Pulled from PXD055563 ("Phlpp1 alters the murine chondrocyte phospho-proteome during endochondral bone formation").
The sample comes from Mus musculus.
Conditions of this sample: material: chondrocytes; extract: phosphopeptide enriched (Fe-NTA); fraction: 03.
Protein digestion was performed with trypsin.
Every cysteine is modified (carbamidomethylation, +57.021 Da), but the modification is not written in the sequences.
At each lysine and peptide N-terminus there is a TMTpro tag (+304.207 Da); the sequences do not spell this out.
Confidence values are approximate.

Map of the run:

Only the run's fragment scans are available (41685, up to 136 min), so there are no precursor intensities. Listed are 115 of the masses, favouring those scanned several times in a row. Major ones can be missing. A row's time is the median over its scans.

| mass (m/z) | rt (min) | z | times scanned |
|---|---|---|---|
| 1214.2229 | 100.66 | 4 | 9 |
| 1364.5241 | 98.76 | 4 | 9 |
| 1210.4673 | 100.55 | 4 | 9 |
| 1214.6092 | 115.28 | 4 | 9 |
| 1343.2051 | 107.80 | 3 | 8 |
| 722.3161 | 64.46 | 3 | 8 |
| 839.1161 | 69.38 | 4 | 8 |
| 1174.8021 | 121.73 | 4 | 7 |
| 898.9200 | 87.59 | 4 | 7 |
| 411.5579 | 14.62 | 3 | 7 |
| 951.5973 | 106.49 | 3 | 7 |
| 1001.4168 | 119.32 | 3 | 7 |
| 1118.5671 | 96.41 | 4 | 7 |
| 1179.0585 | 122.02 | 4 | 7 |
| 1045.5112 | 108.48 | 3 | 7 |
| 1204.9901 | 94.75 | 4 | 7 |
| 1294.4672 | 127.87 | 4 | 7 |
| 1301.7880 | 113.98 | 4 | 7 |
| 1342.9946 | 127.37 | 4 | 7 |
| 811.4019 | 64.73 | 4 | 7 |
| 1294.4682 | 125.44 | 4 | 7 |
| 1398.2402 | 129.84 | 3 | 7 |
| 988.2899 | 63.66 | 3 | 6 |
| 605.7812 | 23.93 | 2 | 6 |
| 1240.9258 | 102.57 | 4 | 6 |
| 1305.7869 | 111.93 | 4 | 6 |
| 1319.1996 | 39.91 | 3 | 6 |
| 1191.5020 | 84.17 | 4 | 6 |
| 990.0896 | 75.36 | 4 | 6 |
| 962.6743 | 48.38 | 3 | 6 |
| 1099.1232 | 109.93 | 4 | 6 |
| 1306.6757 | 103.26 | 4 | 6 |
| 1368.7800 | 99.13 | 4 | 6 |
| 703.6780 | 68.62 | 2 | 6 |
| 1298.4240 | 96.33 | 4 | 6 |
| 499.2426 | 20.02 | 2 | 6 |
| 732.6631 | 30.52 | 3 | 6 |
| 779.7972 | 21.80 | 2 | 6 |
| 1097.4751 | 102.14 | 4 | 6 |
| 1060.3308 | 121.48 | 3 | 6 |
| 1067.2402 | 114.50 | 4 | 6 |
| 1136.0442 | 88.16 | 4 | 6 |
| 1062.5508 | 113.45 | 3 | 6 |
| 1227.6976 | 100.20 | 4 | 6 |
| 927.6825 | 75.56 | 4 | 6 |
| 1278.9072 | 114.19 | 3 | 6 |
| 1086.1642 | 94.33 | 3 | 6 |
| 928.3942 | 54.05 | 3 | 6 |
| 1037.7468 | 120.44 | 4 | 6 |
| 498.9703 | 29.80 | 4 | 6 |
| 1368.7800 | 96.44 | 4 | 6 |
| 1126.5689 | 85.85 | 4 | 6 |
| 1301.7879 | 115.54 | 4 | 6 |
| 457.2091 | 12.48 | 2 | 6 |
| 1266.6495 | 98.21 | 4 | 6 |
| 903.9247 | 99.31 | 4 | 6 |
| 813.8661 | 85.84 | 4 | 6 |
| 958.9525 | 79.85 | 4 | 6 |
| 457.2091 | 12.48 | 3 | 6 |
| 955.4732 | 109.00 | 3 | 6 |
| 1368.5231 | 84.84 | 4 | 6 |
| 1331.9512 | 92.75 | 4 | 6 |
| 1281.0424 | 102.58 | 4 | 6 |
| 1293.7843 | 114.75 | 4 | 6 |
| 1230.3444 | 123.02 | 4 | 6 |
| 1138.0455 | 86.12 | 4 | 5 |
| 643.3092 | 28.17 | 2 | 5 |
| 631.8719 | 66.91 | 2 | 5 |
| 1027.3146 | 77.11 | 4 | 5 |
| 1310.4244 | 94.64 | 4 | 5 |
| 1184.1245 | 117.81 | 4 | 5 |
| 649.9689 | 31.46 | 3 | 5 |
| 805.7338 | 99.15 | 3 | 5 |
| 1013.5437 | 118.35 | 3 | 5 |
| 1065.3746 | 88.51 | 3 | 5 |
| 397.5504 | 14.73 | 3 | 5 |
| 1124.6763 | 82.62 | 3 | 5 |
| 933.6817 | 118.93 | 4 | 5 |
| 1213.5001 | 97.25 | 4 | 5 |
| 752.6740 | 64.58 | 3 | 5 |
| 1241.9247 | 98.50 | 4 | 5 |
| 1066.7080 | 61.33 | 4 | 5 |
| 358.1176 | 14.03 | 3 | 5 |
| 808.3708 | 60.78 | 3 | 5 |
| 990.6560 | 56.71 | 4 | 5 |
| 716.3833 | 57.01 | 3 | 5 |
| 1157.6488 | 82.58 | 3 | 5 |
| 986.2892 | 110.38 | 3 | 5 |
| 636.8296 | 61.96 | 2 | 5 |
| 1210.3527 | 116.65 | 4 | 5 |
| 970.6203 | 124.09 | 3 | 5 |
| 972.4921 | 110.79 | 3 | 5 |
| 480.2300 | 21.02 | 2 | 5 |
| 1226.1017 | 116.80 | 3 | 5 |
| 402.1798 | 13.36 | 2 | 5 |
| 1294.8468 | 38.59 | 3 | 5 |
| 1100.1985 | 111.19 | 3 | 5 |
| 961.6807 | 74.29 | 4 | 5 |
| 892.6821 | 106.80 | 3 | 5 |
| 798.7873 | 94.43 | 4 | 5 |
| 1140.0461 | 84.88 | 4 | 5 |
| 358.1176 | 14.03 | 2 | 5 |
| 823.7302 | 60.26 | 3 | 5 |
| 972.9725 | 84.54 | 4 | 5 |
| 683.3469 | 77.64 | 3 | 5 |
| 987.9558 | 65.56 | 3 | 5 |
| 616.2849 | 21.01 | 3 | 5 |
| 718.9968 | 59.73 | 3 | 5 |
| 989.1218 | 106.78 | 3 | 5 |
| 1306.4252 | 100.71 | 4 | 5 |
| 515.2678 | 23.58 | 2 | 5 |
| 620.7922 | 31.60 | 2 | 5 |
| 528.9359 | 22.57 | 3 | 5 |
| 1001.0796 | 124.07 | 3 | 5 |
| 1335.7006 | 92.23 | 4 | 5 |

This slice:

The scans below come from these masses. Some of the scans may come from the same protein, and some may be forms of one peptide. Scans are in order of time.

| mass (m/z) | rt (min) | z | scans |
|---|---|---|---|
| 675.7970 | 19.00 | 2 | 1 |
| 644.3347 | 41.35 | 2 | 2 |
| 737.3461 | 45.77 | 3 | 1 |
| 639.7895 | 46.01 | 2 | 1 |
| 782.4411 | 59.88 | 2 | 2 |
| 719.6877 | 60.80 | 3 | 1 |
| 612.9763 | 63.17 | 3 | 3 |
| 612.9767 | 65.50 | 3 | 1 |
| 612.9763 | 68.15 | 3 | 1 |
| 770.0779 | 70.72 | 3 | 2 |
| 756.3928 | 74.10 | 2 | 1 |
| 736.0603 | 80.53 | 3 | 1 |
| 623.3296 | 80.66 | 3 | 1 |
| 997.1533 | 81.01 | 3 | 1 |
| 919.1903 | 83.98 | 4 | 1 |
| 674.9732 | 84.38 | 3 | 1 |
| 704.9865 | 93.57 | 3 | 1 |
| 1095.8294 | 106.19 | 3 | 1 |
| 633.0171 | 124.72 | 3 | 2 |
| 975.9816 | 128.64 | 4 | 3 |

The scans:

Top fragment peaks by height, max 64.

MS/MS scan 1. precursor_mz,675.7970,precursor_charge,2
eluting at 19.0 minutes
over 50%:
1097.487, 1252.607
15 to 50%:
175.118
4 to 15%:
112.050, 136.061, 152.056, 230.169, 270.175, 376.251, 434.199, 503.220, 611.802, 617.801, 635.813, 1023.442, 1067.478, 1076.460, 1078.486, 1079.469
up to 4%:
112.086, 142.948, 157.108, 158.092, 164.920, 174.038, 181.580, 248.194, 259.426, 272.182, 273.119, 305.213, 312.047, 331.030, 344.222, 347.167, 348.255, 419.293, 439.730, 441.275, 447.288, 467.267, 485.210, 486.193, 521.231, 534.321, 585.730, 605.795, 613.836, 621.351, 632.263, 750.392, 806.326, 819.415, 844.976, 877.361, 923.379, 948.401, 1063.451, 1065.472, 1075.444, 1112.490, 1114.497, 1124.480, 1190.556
Suggested sequence: AASSES(ph)SGDR (0.98)
Explained peaks:
| m/z | ion |
|---|---|
| 112.09 | imm(R-17) |
| 157.11 | y1-18 |
| 158.09 | y1-17 |
| 175.12 | y1 |
| 273.12 | y2-17 |
| 305.21 | intact tag |
| 347.17 | y3 |
| 348.26 | a1 |
| 376.25 | b1 |
| 419.29 | a2 |
| 434.20 | y4 |
| 447.29 | b2 |
| 503.22 | y5-98 |
| 534.32 | b3 |
| 621.35 | b4 |
| 632.26 | y6-98 |
| 750.39 | b5 |
| 806.33 | y8-98 |
| 819.42 | b6-98 |
| 877.36 | y9-98 |
| 1078.49 | b9-98 |

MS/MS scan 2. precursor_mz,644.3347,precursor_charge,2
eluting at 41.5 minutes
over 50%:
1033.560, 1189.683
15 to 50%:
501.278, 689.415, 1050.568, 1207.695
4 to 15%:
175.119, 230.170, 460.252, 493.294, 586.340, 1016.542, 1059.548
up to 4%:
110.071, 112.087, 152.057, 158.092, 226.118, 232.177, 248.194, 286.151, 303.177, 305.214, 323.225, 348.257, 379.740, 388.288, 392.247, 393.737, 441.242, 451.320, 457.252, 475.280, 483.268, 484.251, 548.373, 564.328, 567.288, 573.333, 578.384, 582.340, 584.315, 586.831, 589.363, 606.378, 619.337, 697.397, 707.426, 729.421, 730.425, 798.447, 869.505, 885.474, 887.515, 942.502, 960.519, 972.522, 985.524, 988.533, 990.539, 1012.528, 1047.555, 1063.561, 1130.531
Suggested sequence: STLT(ph)PTQR (0.99)
Explained peaks:
| m/z | ion |
|---|---|
| 112.09 | imm(R-17) |
| 158.09 | y1-17 |
| 175.12 | y1 |
| 286.15 | y2-17 |
| 303.18 | y2 |
| 305.21 | intact tag |
| 392.25 | b1 |
| 475.28 | b2-18 |
| 483.27 | y4-18 |
| 484.25 | y4-17 |
| 493.29 | b2 |
| 501.28 | y4 |
| 578.38 | a3 |
| 584.32 | y5-98 |
| 606.38 | b3 |
| 689.42 | b4-98 |
| 697.40 | y6-98 |
| 798.45 | y7-98 |
| 887.52 | b6-98 |

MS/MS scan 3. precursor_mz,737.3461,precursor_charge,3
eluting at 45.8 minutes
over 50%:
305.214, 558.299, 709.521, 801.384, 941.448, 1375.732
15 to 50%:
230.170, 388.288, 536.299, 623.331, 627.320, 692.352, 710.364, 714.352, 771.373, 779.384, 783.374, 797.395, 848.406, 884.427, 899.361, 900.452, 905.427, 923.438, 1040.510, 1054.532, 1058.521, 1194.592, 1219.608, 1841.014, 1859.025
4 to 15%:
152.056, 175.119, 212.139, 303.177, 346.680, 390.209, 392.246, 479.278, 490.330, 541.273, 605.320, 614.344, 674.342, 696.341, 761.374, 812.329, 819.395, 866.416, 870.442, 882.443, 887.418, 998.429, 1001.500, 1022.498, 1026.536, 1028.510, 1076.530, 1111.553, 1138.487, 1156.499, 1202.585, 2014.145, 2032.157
Suggested sequence: SSGSSSSGLGTVSSS(ph)PASQR (0.95)
Explained peaks:
| m/z | ion |
|---|---|
| 175.12 | y1 |
| 303.18 | y2 |
| 305.21 | intact tag |
| 390.21 | y3 |
| 392.25 | b1 |
| 479.28 | b2 |
| 536.30 | b3 |
| 541.27 | y5-17 |
| 558.30 | y5 |
| 605.32 | b4-18 |
| 623.33 | b4 |
| 627.32 | y6-98 |
| 692.35 | b5-18 |
| 710.36 | b5 |
| 714.35 | y7-98 |
| 779.38 | b6-18 |
| 797.40 | b6 |
| 801.38 | y8-98 |
| 812.33 | y7 |
| 866.42 | b7-18 |
| 884.43 | b7 |
| 899.36 | y8 |
| 900.45 | y9-98 |
| 923.44 | b8-18 |
| 941.45 | b8 |
| 998.43 | y9 |
| 1001.50 | y10-98 |
| 1026.54 | a9 |
| 1054.53 | b9 |
| 1058.52 | y11-98 |
| 1111.55 | b10 |
| 1138.49 | y11-18 |
| 1156.50 | y11 |
| 1194.59 | b11-18 |

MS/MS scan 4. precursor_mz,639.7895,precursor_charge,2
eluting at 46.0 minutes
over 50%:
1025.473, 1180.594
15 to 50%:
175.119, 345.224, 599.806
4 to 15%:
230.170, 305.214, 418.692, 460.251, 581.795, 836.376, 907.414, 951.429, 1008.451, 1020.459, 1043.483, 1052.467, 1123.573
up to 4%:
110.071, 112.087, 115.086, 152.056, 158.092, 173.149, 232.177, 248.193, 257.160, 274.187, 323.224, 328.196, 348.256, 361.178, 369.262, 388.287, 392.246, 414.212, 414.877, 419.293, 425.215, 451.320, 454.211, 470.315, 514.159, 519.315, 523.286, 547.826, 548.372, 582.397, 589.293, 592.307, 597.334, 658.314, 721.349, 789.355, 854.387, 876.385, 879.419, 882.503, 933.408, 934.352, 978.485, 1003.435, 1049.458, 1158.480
Suggested sequence: not identified

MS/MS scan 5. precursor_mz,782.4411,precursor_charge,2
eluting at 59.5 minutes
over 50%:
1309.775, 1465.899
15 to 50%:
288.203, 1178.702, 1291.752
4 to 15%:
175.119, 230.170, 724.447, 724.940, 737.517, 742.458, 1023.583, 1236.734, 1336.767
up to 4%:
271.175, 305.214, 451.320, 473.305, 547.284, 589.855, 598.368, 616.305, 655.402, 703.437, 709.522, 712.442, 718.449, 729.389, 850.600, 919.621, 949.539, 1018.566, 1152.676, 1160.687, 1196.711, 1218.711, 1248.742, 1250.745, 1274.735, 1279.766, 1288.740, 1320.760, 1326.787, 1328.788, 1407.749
Suggested sequence: KLS(ph)SGDLR (0.98)
Explained peaks:
| m/z | ion |
|---|---|
| 175.12 | y1 |
| 271.18 | y2-17 |
| 288.20 | y2 |
| 305.21 | intact tag |
| 547.28 | y5 |
| 589.86 | b6-98^2 |
| 616.31 | y6-98 |
| 709.52 | a1 |
| 729.39 | y7-98 |
| 737.52 | b1 |
| 850.60 | b2 |
| 919.62 | b3-98 |
| 1178.70 | b6-98 |

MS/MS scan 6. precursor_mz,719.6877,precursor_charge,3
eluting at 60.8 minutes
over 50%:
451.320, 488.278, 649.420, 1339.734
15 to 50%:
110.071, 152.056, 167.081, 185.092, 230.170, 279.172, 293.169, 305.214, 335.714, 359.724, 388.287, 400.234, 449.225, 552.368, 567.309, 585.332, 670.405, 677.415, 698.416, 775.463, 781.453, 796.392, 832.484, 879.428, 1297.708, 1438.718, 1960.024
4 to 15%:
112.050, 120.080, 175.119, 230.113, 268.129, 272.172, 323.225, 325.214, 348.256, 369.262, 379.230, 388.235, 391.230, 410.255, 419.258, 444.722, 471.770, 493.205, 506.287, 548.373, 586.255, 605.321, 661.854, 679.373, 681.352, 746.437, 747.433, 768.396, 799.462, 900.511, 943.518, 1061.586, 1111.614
Suggested sequence: GGS(ph)PLTTTQGGS(ph)PTK (0.99)
Explained peaks:
| m/z | ion |
|---|---|
| 305.21 | intact tag |
| 325.21 | y3^2 |
| 359.72 | y4-98^2 |
| 388.24 | y5-98^2 |
| 419.26 | b2 |
| 451.32 | y1 |
| 488.28 | b3-98 |
| 552.37 | y2 |
| 585.33 | b4-98 |
| 586.26 | b3 |
| 649.42 | y3 |
| 698.42 | b5-98 |
| 768.40 | a5 |
| 775.46 | y5-98 |
| 796.39 | b5 |
| 799.46 | b6-98 |
| 832.48 | y6-98 |
| 879.43 | b6-18 |
| 900.51 | b7-98 |
| 1061.59 | y8-98 |

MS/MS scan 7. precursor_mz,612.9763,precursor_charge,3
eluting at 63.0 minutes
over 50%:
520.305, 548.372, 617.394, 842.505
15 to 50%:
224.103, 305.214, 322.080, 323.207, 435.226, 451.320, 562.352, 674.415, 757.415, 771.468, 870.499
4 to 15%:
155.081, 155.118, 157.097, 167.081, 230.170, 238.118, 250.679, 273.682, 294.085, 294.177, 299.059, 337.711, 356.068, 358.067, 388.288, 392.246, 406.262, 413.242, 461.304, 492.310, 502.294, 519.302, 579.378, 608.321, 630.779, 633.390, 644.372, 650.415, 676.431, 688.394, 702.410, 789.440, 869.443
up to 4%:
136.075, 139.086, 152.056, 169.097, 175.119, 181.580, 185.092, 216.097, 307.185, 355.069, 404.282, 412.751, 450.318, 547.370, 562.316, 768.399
Suggested sequence: SQPAS(ph)IPGS(ph)PK (0.99)
Explained peaks:
| m/z | ion |
|---|---|
| 155.08 | internal PG |
| 169.10 | internal PA |
| 305.21 | intact tag |
| 322.08 | internal PGS(ph) |
| 337.71 | y4-98^2 |
| 392.25 | b1 |
| 435.23 | y5^2 |
| 451.32 | y1 |
| 492.31 | a2 |
| 502.29 | b2-18 |
| 520.31 | b2 |
| 548.37 | y2 |
| 617.39 | y3-98 |
| 674.42 | y4-98 |
| 688.39 | b4 |
| 757.42 | b5-98 |
| 771.47 | y5-98 |
| 869.44 | y5 |
| 870.50 | b6-98 |

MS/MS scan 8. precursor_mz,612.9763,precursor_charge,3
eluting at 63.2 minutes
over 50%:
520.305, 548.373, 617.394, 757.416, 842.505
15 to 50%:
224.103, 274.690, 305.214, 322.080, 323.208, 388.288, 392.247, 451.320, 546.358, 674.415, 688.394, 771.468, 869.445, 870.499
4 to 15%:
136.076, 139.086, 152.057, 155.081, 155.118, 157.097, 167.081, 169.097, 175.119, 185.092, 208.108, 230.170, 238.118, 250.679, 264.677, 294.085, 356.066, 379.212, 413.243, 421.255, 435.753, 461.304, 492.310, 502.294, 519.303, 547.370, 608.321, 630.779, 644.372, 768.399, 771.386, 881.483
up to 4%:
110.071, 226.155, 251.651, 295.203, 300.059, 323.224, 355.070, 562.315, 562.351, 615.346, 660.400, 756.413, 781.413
The same precursor as scan 7 and at about the same time. The peaks in common include that scan's b1, b2, b4, y1, y2 and y5.
Suggested sequence: SQPAS(ph)IPGS(ph)PK (0.99)
Explained peaks:
| m/z | ion |
|---|---|
| 155.08 | internal PG |
| 169.10 | internal PA |
| 274.69 | y2^2 |
| 305.21 | intact tag |
| 322.08 | internal PGS(ph) |
| 392.25 | b1 |
| 451.32 | y1 |
| 492.31 | a2 |
| 502.29 | b2-18 |
| 520.31 | b2 |
| 548.37 | y2 |
| 617.39 | y3-98 |
| 660.40 | a4 |
| 674.42 | y4-98 |
| 688.39 | b4 |
| 757.42 | b5-98 |
| 771.47 | y5-98 |
| 869.45 | y5 |
| 870.50 | b6-98 |

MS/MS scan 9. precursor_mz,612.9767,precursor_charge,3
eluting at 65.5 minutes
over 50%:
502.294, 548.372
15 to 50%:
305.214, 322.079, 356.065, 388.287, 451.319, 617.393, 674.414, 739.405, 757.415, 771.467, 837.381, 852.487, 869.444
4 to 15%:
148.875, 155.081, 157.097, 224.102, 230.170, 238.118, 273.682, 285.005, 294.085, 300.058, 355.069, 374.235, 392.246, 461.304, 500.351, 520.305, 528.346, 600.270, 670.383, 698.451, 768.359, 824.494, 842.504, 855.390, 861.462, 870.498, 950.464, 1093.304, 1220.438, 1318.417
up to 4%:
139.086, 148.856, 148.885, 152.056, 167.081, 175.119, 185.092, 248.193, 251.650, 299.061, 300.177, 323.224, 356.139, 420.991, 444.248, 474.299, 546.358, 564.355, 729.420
The same precursor as scan 7, but 3 min later. A modification may sit on another residue here, which would move the fragments between the two sites. Shared peaks include scan 7's y1, y2 and y5.
Suggested sequence: S(ph)QPASIPGS(ph)PK (0.99)
Explained peaks:
| m/z | ion |
|---|---|
| 155.08 | internal PG |
| 305.21 | intact tag |
| 322.08 | internal PGS(ph) |
| 451.32 | y1 |
| 502.29 | b2-98 |
| 548.37 | y2 |
| 600.27 | b2 |
| 617.39 | y3-98 |
| 670.38 | b4-98 |
| 674.41 | y4-98 |
| 757.42 | b5-98 |
| 768.36 | b4 |
| 771.47 | y5-98 |
| 837.38 | b5-18 |
| 855.39 | b5 |
| 869.44 | y5 |
| 870.50 | b6-98 |
| 950.46 | b6-18 |

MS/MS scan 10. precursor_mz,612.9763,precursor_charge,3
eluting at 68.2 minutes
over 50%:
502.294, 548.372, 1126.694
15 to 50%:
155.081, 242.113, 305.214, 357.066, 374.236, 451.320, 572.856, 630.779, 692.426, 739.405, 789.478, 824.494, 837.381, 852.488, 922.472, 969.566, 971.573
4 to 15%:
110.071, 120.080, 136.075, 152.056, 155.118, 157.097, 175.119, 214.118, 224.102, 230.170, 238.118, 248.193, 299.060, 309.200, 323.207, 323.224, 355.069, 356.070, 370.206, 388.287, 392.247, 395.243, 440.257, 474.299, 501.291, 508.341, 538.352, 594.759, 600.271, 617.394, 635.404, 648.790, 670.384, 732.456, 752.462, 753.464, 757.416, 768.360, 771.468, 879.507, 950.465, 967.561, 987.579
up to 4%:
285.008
The same precursor as scan 9, but 3 min later. A modification may sit on another residue here, which would move the fragments between the two sites. Shared peaks include that scan's b2, b4, y1 and y2.
Suggested sequence: S(ph)QPAS(ph)IPGSPK (0.99)
Explained peaks:
| m/z | ion |
|---|---|
| 155.08 | internal PG |
| 224.10 | internal PGS-18 |
| 242.11 | internal PGS |
| 305.21 | intact tag |
| 309.20 | y3-18^2 |
| 395.24 | y5^2 |
| 451.32 | y1 |
| 502.29 | b2-98 |
| 548.37 | y2 |
| 600.27 | b2 |
| 617.39 | y3-18 |
| 635.40 | y3 |
| 670.38 | b4-98 |
| 692.43 | y4 |
| 768.36 | b4 |
| 771.47 | y5-18 |
| 789.48 | y5 |
| 837.38 | b5-98 |
| 950.47 | b6-98 |

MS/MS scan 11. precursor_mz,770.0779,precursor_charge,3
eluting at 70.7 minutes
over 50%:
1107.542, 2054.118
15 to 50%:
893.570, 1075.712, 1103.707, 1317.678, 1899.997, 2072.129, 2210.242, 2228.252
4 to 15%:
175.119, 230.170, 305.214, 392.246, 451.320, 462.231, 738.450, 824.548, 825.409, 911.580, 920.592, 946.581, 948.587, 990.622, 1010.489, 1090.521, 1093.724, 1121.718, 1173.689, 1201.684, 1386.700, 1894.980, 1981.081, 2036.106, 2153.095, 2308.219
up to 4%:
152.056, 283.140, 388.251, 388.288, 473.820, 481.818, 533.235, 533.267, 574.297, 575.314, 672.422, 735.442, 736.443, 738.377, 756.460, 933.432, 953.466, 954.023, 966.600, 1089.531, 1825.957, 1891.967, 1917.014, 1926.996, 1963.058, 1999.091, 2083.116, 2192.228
Suggested sequence: SKS(ph)PIPGQSYLGTER (0.99)
Explained peaks:
| m/z | ion |
|---|---|
| 175.12 | y1 |
| 283.14 | internal PGQ |
| 305.21 | intact tag |
| 392.25 | b1 |
| 462.23 | y4 |
| 533.24 | internal PGQSY |
| 575.31 | y5 |
| 738.38 | y6 |
| 824.55 | b2 |
| 825.41 | y7 |
| 893.57 | b3-98 |
| 953.47 | y8 |
| 990.62 | b4-98 |
| 1010.49 | y9 |
| 1089.53 | y10-18 |
| 1090.52 | y10-17 |
| 1103.71 | b5-98 |
| 1107.54 | y10 |
| 1173.69 | a5 |
| 1201.68 | b5 |
| 1317.68 | y12 |
| 1386.70 | y13-98 |
| 2308.22 | precursor |

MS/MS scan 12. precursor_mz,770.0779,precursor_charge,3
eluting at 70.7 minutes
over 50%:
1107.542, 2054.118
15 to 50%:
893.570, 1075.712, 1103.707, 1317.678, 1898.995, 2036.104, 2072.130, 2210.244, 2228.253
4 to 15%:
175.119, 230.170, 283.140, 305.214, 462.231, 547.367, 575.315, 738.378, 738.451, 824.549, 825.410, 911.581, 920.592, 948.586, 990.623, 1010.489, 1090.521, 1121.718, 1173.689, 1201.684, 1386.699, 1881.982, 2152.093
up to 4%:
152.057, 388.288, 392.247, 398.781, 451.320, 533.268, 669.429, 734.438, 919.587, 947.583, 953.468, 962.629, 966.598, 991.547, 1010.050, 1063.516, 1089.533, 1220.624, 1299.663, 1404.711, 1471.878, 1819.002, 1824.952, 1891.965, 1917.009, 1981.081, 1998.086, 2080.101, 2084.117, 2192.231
The same precursor as scan 11 and at about the same time. Shared peaks include scan 11's y4, y5, y6, y7, y8, y9, y10 and y12.
Suggested sequence: SKS(ph)PIPGQSYLGTER (0.99)
Explained peaks:
| m/z | ion |
|---|---|
| 175.12 | y1 |
| 283.14 | internal PGQ |
| 305.21 | intact tag |
| 392.25 | b1 |
| 462.23 | y4 |
| 575.32 | y5 |
| 738.38 | y6 |
| 824.55 | b2 |
| 825.41 | y7 |
| 893.57 | b3-98 |
| 953.47 | y8 |
| 990.62 | b4-98 |
| 991.55 | b3 |
| 1010.49 | y9 |
| 1089.53 | y10-18 |
| 1090.52 | y10-17 |
| 1103.71 | b5-98 |
| 1107.54 | y10 |
| 1173.69 | a5 |
| 1201.68 | b5 |
| 1220.62 | y11 |
| 1299.66 | y12-18 |
| 1317.68 | y12 |
| 1386.70 | y13-98 |
| 1819.00 | y14-98 |

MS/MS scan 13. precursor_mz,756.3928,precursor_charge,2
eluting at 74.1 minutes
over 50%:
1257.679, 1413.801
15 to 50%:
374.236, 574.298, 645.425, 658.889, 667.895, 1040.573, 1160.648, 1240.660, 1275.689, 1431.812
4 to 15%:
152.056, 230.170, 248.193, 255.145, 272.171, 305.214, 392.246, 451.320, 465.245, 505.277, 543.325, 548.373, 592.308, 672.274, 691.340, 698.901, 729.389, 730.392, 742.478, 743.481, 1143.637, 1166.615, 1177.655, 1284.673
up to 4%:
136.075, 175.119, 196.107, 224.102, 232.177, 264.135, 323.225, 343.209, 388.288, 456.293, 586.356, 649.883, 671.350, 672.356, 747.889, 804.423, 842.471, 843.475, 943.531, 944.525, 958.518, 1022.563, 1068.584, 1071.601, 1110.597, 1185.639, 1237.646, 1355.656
Suggested sequence: S(ph)PTLGESLAPR (0.90)
Explained peaks:
| m/z | ion |
|---|---|
| 175.12 | y1 |
| 255.15 | y2-17 |
| 272.17 | y2 |
| 305.21 | intact tag |
| 343.21 | y3 |
| 456.29 | y4 |
| 543.33 | y5 |
| 729.39 | y7 |
| 842.47 | y8 |
| 958.52 | b7-98 |
| 1022.56 | y10-18 |
| 1040.57 | y10 |
| 1071.60 | b8-98 |

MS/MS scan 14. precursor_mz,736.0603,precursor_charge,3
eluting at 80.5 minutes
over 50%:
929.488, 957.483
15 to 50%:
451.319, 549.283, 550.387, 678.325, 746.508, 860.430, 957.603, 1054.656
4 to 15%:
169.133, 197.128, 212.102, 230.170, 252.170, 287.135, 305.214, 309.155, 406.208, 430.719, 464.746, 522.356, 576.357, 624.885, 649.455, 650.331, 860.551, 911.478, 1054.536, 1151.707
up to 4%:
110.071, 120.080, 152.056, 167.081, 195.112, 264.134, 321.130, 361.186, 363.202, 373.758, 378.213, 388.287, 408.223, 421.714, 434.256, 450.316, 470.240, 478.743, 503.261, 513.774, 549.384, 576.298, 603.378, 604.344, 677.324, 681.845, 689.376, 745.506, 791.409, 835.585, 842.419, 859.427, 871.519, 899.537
Suggested sequence: EDEIS(ph)PPPPNPVVK (0.99)
Explained peaks:
| m/z | ion |
|---|---|
| 169.13 | internal PV-28 |
| 195.11 | internal PP |
| 197.13 | internal PV |
| 212.10 | internal PN |
| 305.21 | intact tag |
| 309.16 | internal PPN |
| 373.76 | y4^2 |
| 406.21 | internal PPPN |
| 408.22 | internal PNPV |
| 434.26 | b1 |
| 451.32 | y1 |
| 503.26 | internal PPPPN |
| 549.28 | b2 |
| 550.39 | y2 |
| 576.36 | y8^2 |
| 604.34 | internal PPNPVV |
| 624.89 | y9^2 |
| 649.46 | y3 |
| 650.33 | a3 |
| 678.33 | b3 |
| 746.51 | y4 |
| 791.41 | b4 |
| 860.43 | b5-98 |
| 860.55 | y5 |
| 957.48 | b6-98 |
| 957.60 | y6 |
| 1054.54 | b7-98 |
| 1054.66 | y7 |
| 1151.71 | y8 |

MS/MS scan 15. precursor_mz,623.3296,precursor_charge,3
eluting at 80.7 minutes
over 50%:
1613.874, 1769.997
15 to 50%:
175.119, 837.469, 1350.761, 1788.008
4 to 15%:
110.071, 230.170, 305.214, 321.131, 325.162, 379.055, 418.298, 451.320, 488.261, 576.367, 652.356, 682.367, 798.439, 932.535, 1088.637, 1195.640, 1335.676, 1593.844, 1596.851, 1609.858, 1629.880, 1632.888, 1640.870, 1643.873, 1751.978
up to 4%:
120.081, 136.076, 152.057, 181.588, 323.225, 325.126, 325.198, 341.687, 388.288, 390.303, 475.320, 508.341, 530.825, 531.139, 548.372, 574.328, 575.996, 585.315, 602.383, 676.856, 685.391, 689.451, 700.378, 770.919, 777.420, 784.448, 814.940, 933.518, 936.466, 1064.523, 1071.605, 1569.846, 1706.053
Suggested sequence: IGTLQDRPPS(ph)PFR (0.99)
Explained peaks:
| m/z | ion |
|---|---|
| 120.08 | imm(F) |
| 175.12 | y1 |
| 305.21 | intact tag |
| 341.69 | y6-98^2 |
| 390.30 | a1 |
| 418.30 | b1 |
| 475.32 | b2 |
| 488.26 | y4-98 |
| 548.37 | a3 |
| 576.37 | b3 |
| 585.32 | y5-98 |
| 676.86 | y12-98^2 |
| 682.37 | y6-98 |
| 689.45 | b4 |
| 798.44 | b12-98^2 |
| 932.54 | b6 |
| 1071.61 | b7-17 |
| 1088.64 | b7 |

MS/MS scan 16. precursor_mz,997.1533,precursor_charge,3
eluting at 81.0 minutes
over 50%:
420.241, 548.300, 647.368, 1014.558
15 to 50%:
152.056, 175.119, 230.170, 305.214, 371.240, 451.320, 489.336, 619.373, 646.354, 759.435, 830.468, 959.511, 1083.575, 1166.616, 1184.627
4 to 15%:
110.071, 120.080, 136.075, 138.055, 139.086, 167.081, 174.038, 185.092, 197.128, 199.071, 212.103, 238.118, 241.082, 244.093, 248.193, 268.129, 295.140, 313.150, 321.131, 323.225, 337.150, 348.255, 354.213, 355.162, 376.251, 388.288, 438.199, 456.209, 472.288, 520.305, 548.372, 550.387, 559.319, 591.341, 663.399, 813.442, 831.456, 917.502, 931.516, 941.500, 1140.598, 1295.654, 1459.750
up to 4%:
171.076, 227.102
Suggested sequence: N(deam)QVPSQPS(ph)TSTFQTSPSALSSTPVR (0.90)
Explained peaks:
| m/z | ion |
|---|---|
| 120.08 | imm(F) |
| 167.08 | internal PS-18 |
| 175.12 | y1 |
| 185.09 | internal PS |
| 197.13 | internal VP |
| 295.14 | internal PSQ-18 |
| 305.21 | intact tag |
| 313.15 | internal PSQ |
| 354.21 | y3-17 |
| 371.24 | y3 |
| 420.24 | b1 |
| 472.29 | y4 |
| 520.31 | a2 |
| 548.30 | b2 |
| 559.32 | y5 |
| 619.37 | a3 |
| 646.35 | y6 |
| 647.37 | b3 |
| 759.44 | y7 |
| 813.44 | b5-18 |
| 830.47 | y8 |
| 831.46 | b5 |
| 917.50 | y9 |
| 931.52 | a6 |
| 941.50 | b6-18 |
| 959.51 | b6 |
| 1014.56 | y10 |
| 1083.58 | y11-18 |
| 1184.63 | y12-18 |
| 1459.75 | y14-18 |

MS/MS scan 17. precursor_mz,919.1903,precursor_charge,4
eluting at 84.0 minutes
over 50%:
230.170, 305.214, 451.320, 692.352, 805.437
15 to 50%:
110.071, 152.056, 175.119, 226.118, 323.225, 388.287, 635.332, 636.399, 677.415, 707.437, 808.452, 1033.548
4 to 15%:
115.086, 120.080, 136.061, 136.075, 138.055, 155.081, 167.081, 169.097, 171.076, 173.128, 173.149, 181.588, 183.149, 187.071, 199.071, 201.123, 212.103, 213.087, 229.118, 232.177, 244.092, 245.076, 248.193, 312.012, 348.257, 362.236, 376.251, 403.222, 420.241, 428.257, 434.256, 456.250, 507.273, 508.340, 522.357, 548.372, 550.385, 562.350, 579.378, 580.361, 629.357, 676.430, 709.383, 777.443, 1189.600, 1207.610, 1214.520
Suggested sequence: DSQGLLDSSLM(ox)ASGTASRSEDEES(ph)LAGQK (0.25) or DSQGLLDSSLM(ox)AS(ph)GTASRSEDEESLAGQK (0.15) or DSQGLLDSSLM(ox)ASGTAS(ph)RSEDEESLAGQK (0.15) or DSQGLLDSSLM(ox)ASGTASRS(ph)EDEESLAGQK (0.15)
The doubt is over which residue is modified.
Explained peaks, assuming the first:
| m/z | ion |
|---|---|
| 305.21 | intact tag |
| 420.24 | b1 |
| 451.32 | y1 |
| 507.27 | b2 |
| 562.35 | y2-17 |
| 579.38 | y2 |
| 635.33 | b3 |
| 636.40 | y3 |
| 692.35 | b4 |
| 707.44 | y4 |
| 777.44 | a5 |
| 805.44 | b5 |
| 1033.55 | b7 |
| 1189.60 | b9-18 |
| 1207.61 | b9 |

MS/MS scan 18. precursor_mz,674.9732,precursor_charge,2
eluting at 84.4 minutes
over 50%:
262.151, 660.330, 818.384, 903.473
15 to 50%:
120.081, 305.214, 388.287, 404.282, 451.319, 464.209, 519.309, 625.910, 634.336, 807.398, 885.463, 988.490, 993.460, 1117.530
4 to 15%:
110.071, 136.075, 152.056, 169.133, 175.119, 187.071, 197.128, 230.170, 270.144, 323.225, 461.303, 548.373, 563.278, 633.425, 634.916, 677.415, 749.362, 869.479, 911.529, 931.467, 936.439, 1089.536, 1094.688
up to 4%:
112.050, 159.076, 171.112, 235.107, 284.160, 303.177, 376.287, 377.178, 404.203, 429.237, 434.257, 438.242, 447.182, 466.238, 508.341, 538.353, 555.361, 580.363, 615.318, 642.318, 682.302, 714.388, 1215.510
Suggested sequence: no confident match

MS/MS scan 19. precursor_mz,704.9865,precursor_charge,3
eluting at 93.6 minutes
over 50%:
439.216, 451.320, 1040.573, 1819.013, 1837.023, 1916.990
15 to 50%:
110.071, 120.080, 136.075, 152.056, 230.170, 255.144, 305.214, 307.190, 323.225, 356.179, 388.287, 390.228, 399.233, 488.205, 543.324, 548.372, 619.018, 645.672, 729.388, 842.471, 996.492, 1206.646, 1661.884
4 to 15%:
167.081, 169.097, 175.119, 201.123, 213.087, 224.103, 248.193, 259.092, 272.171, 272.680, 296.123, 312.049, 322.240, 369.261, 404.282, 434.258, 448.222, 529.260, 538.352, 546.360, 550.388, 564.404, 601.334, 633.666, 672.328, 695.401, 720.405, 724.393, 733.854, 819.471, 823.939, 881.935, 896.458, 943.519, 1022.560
Against scan 13, the neutral mass is about 601.17 Da heavier. The peaks in common include scan 13's y1, y2, y5, y7, y8 and y10.
Suggested sequence: T(ph)RS(ph)PS(ph)PTLGESLAPR (0.99)
Explained peaks:
| m/z | ion |
|---|---|
| 175.12 | y1 |
| 255.14 | y2-17 |
| 272.17 | y2 |
| 272.68 | b2-98^2 |
| 305.21 | intact tag |
| 356.18 | b3-98^2 |
| 488.21 | b5-98^2 |
| 543.32 | y5 |
| 672.33 | precursor-98^3 |
| 729.39 | y7 |
| 842.47 | y8 |
| 943.52 | y9 |
| 1022.56 | y10-18 |
| 1040.57 | y10 |
| 1206.65 | y12-98 |

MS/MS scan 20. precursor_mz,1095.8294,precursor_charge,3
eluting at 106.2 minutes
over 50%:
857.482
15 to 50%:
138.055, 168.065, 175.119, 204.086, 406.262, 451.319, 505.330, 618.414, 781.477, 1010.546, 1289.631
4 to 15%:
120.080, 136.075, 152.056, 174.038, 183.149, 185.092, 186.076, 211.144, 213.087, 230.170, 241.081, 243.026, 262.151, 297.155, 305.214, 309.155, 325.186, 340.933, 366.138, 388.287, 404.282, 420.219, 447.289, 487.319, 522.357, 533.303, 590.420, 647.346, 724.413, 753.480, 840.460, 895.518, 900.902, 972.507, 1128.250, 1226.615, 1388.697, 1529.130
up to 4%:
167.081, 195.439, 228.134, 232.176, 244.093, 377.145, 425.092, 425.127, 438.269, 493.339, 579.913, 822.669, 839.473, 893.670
Suggested sequence: TVLYNDDS(ph)DNDNFVSTEDPLNLGTSR (0.99)
Explained peaks:
| m/z | ion |
|---|---|
| 120.08 | imm(F) |
| 136.08 | imm(Y) |
| 175.12 | y1 |
| 183.15 | internal PL-28 |
| 185.09 | internal DP-28 |
| 211.14 | internal PL |
| 213.09 | internal DP |
| 228.13 | internal LN |
| 262.15 | y2 |
| 305.21 | intact tag |
| 325.19 | internal PLN |
| 377.15 | internal DNF |
| 406.26 | b1 |
| 420.22 | y4 |
| 438.27 | internal PLNL |
| 487.32 | b2-18 |
| 505.33 | b2 |
| 533.30 | y5 |
| 590.42 | a3 |
| 618.41 | b3 |
| 647.35 | y6 |
| 753.48 | a4 |
| 781.48 | b4 |
| 839.47 | y8-18 |
| 840.46 | y8-17 |
| 857.48 | y8 |
| 895.52 | b5 |
| 972.51 | y9 |
| 1010.55 | b6 |
| 1289.63 | y12 |
| 1388.70 | y13 |

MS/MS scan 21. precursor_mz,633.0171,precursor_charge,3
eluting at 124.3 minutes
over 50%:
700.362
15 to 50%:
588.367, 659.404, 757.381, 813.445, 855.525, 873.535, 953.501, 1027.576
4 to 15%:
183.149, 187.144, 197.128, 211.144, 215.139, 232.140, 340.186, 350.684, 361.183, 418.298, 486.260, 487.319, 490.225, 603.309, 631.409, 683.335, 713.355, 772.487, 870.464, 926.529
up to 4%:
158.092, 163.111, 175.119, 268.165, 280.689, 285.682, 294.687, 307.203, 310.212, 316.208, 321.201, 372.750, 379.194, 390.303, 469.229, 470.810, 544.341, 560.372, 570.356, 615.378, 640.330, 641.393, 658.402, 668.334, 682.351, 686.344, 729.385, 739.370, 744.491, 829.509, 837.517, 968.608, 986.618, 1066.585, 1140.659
Suggested sequence: LS(ph)TAITLLPLEEGR (0.98)
Explained peaks:
| m/z | ion |
|---|---|
| 158.09 | y1-17 |
| 175.12 | y1 |
| 183.15 | internal LP-28 |
| 187.14 | internal IT-28 |
| 197.13 | internal IT-18 |
| 211.14 | internal LP |
| 215.14 | internal IT |
| 232.14 | y2 |
| 340.19 | internal PLE |
| 350.68 | y6^2 |
| 361.18 | y3 |
| 390.30 | a1 |
| 418.30 | b1 |
| 469.23 | internal PLEE |
| 487.32 | b2-98 |
| 490.23 | y4 |
| 588.37 | b3-98 |
| 603.31 | y5 |
| 659.40 | b4-98 |
| 668.33 | b3-18 |
| 682.35 | y6-18 |
| 683.34 | y6-17 |
| 686.34 | b3 |
| 700.36 | y6 |
| 729.39 | a4 |
| 739.37 | b4-18 |
| 757.38 | b4 |
| 772.49 | b5-98 |
| 813.45 | y7 |
| 870.46 | b5 |
| 873.54 | b6-98 |
| 926.53 | y8 |
| 953.50 | b6-18 |
| 986.62 | b7-98 |
| 1027.58 | y9 |
| 1066.59 | b7-18 |
| 1140.66 | y10 |

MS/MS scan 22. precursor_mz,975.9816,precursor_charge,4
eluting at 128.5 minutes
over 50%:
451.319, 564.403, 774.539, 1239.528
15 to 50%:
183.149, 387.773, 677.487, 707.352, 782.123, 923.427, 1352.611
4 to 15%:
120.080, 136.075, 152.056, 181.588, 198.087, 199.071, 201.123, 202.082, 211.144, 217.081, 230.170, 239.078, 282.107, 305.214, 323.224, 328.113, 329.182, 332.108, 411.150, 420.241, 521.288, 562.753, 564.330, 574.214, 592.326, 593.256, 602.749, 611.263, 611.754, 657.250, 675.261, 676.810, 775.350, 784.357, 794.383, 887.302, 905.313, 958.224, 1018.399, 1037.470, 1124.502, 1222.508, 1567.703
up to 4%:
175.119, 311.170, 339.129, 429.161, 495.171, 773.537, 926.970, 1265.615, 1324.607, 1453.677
Suggested sequence: DTADSENSDIQSLLS(ph)LTSEEYTDDIPLLK (0.25) or DTADSENSDIQSLLSLTS(ph)EEYTDDIPLLK (0.20) or DTADSENSDIQSLLSLTSEEYT(ph)DDIPLLK (0.20) or DTADSENSDIQSLLSLTSEEY(ph)TDDIPLLK (0.15)
The doubt is over which residue is modified.
Explained peaks, assuming the first:
| m/z | ion |
|---|---|
| 136.08 | imm(Y) |
| 183.15 | internal IP-28 |
| 199.07 | internal SE-18 |
| 201.12 | internal SL |
| 202.08 | internal NS |
| 211.14 | internal IP |
| 217.08 | internal SE |
| 305.21 | intact tag |
| 311.17 | internal IQS-18 |
| 329.18 | internal IQS |
| 332.11 | internal DSE |
| 387.77 | y4^2 |
| 420.24 | b1 |
| 451.32 | y1 |
| 495.17 | internal YTDD |
| 521.29 | b2 |
| 564.33 | a3 |
| 564.40 | y2 |
| 592.33 | b3 |
| 677.49 | y3 |
| 707.35 | b4 |
| 774.54 | y4 |
| 794.38 | b5 |
| 923.43 | b6 |
| 1037.47 | b7 |
| 1124.50 | b8 |
| 1222.51 | b9-17 |
| 1239.53 | b9 |
| 1352.61 | b10 |
| 1567.70 | b12 |

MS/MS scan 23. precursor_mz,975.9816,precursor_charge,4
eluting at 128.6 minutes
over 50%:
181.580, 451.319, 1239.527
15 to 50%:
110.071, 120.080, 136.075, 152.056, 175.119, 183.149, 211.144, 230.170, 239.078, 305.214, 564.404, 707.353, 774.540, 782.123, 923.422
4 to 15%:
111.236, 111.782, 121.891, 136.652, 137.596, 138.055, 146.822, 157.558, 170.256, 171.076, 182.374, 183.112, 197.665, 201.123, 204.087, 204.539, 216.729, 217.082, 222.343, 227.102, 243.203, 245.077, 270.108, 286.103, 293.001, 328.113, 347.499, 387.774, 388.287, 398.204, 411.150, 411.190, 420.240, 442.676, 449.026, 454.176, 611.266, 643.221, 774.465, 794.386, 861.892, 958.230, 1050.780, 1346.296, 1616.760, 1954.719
Suggested sequence: DTADSENSDIQSLLSLTSEEY(ph)TDDIPLLK (0.20) or DTADSENSDIQS(ph)LLSLTSEEYTDDIPLLK (0.20) or DTADSENSDIQSLLS(ph)LTSEEYTDDIPLLK (0.15) or DTADSENSDIQSLLSLTS(ph)EEYTDDIPLLK (0.10)
The doubt is over which residue is modified.
Explained peaks, assuming the first:
| m/z | ion |
|---|---|
| 136.08 | imm(Y) |
| 305.21 | intact tag |
| 387.77 | y4^2 |
| 420.24 | b1 |
| 451.32 | y1 |
| 564.40 | y2 |
| 707.35 | b4 |
| 774.54 | y4 |
| 794.39 | b5 |
| 923.42 | b6 |
| 1239.53 | b9 |

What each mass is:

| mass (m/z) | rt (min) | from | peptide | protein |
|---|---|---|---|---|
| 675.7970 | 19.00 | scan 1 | AASSES(ph)SGDR | Sf3b2 |
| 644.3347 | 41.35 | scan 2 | STLT(ph)PTQR | Ncor1 |
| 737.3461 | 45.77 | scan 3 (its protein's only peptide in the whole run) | SSGSSSSGLGTVSSS(ph)PASQR | Phf8 (rests on one peptide) |
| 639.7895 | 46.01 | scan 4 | unknown | - |
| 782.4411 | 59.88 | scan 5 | KLS(ph)SGDLR | Phldb1 |
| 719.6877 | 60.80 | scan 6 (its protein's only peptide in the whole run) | GGS(ph)PLTTTQGGS(ph)PTK | Ctnnd2 (rests on one peptide) |
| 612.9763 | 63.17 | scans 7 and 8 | SQPAS(ph)IPGS(ph)PK | Phldb1 |
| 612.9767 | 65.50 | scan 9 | S(ph)QPASIPGS(ph)PK | Phldb1 |
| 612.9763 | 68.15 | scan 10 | S(ph)QPAS(ph)IPGSPK | Phldb1 |
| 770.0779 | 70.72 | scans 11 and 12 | SKS(ph)PIPGQSYLGTER | Ncor1 |
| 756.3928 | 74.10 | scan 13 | S(ph)PTLGESLAPR | Phldb1 |
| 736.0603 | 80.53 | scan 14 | EDEIS(ph)PPPPNPVVK | Prkar1a |
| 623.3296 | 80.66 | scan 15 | IGTLQDRPPS(ph)PFR | Phldb1 |
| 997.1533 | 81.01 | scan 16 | N(deam)QVPSQPS(ph)TSTFQTSPSALSSTPVR | a variant or close relative of Ncor1 |
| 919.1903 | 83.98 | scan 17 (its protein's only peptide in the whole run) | DSQGLLDSSLM(ox)ASGTASRSEDEES(ph)LAGQK (only a guess) | Mcrs1, if the peptide is right (rests on one peptide) |
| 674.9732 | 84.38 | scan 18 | unknown | - |
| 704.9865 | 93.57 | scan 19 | T(ph)RS(ph)PS(ph)PTLGESLAPR | Phldb1 |
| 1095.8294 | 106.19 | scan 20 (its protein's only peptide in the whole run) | TVLYNDDS(ph)DNDNFVSTEDPLNLGTSR | Brwd3 (rests on one peptide) |
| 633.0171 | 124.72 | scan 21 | LS(ph)TAITLLPLEEGR | Phldb1 |
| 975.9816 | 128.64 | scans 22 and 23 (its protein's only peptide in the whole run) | DTADSENSDIQSLLS(ph)LTSEEYTDDIPLLK (site uncertain) | Susd6 (rests on one peptide) |

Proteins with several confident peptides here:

- Scans 2, 11, 12 and 16: 3 peptides of Nuclear receptor corepressor 1 (Ncor1, Q60974) or of its close relatives.
- Scans 5, 7, 8, 9, 10, 13, 15, 19 and 21: 6 peptides of Pleckstrin homology-like domain family B member 1 (Phldb1, Q6PDH0). These scans cover residues 50-63, 374-384, 396-408, 518-532 and 563-570 of its 1371 residues.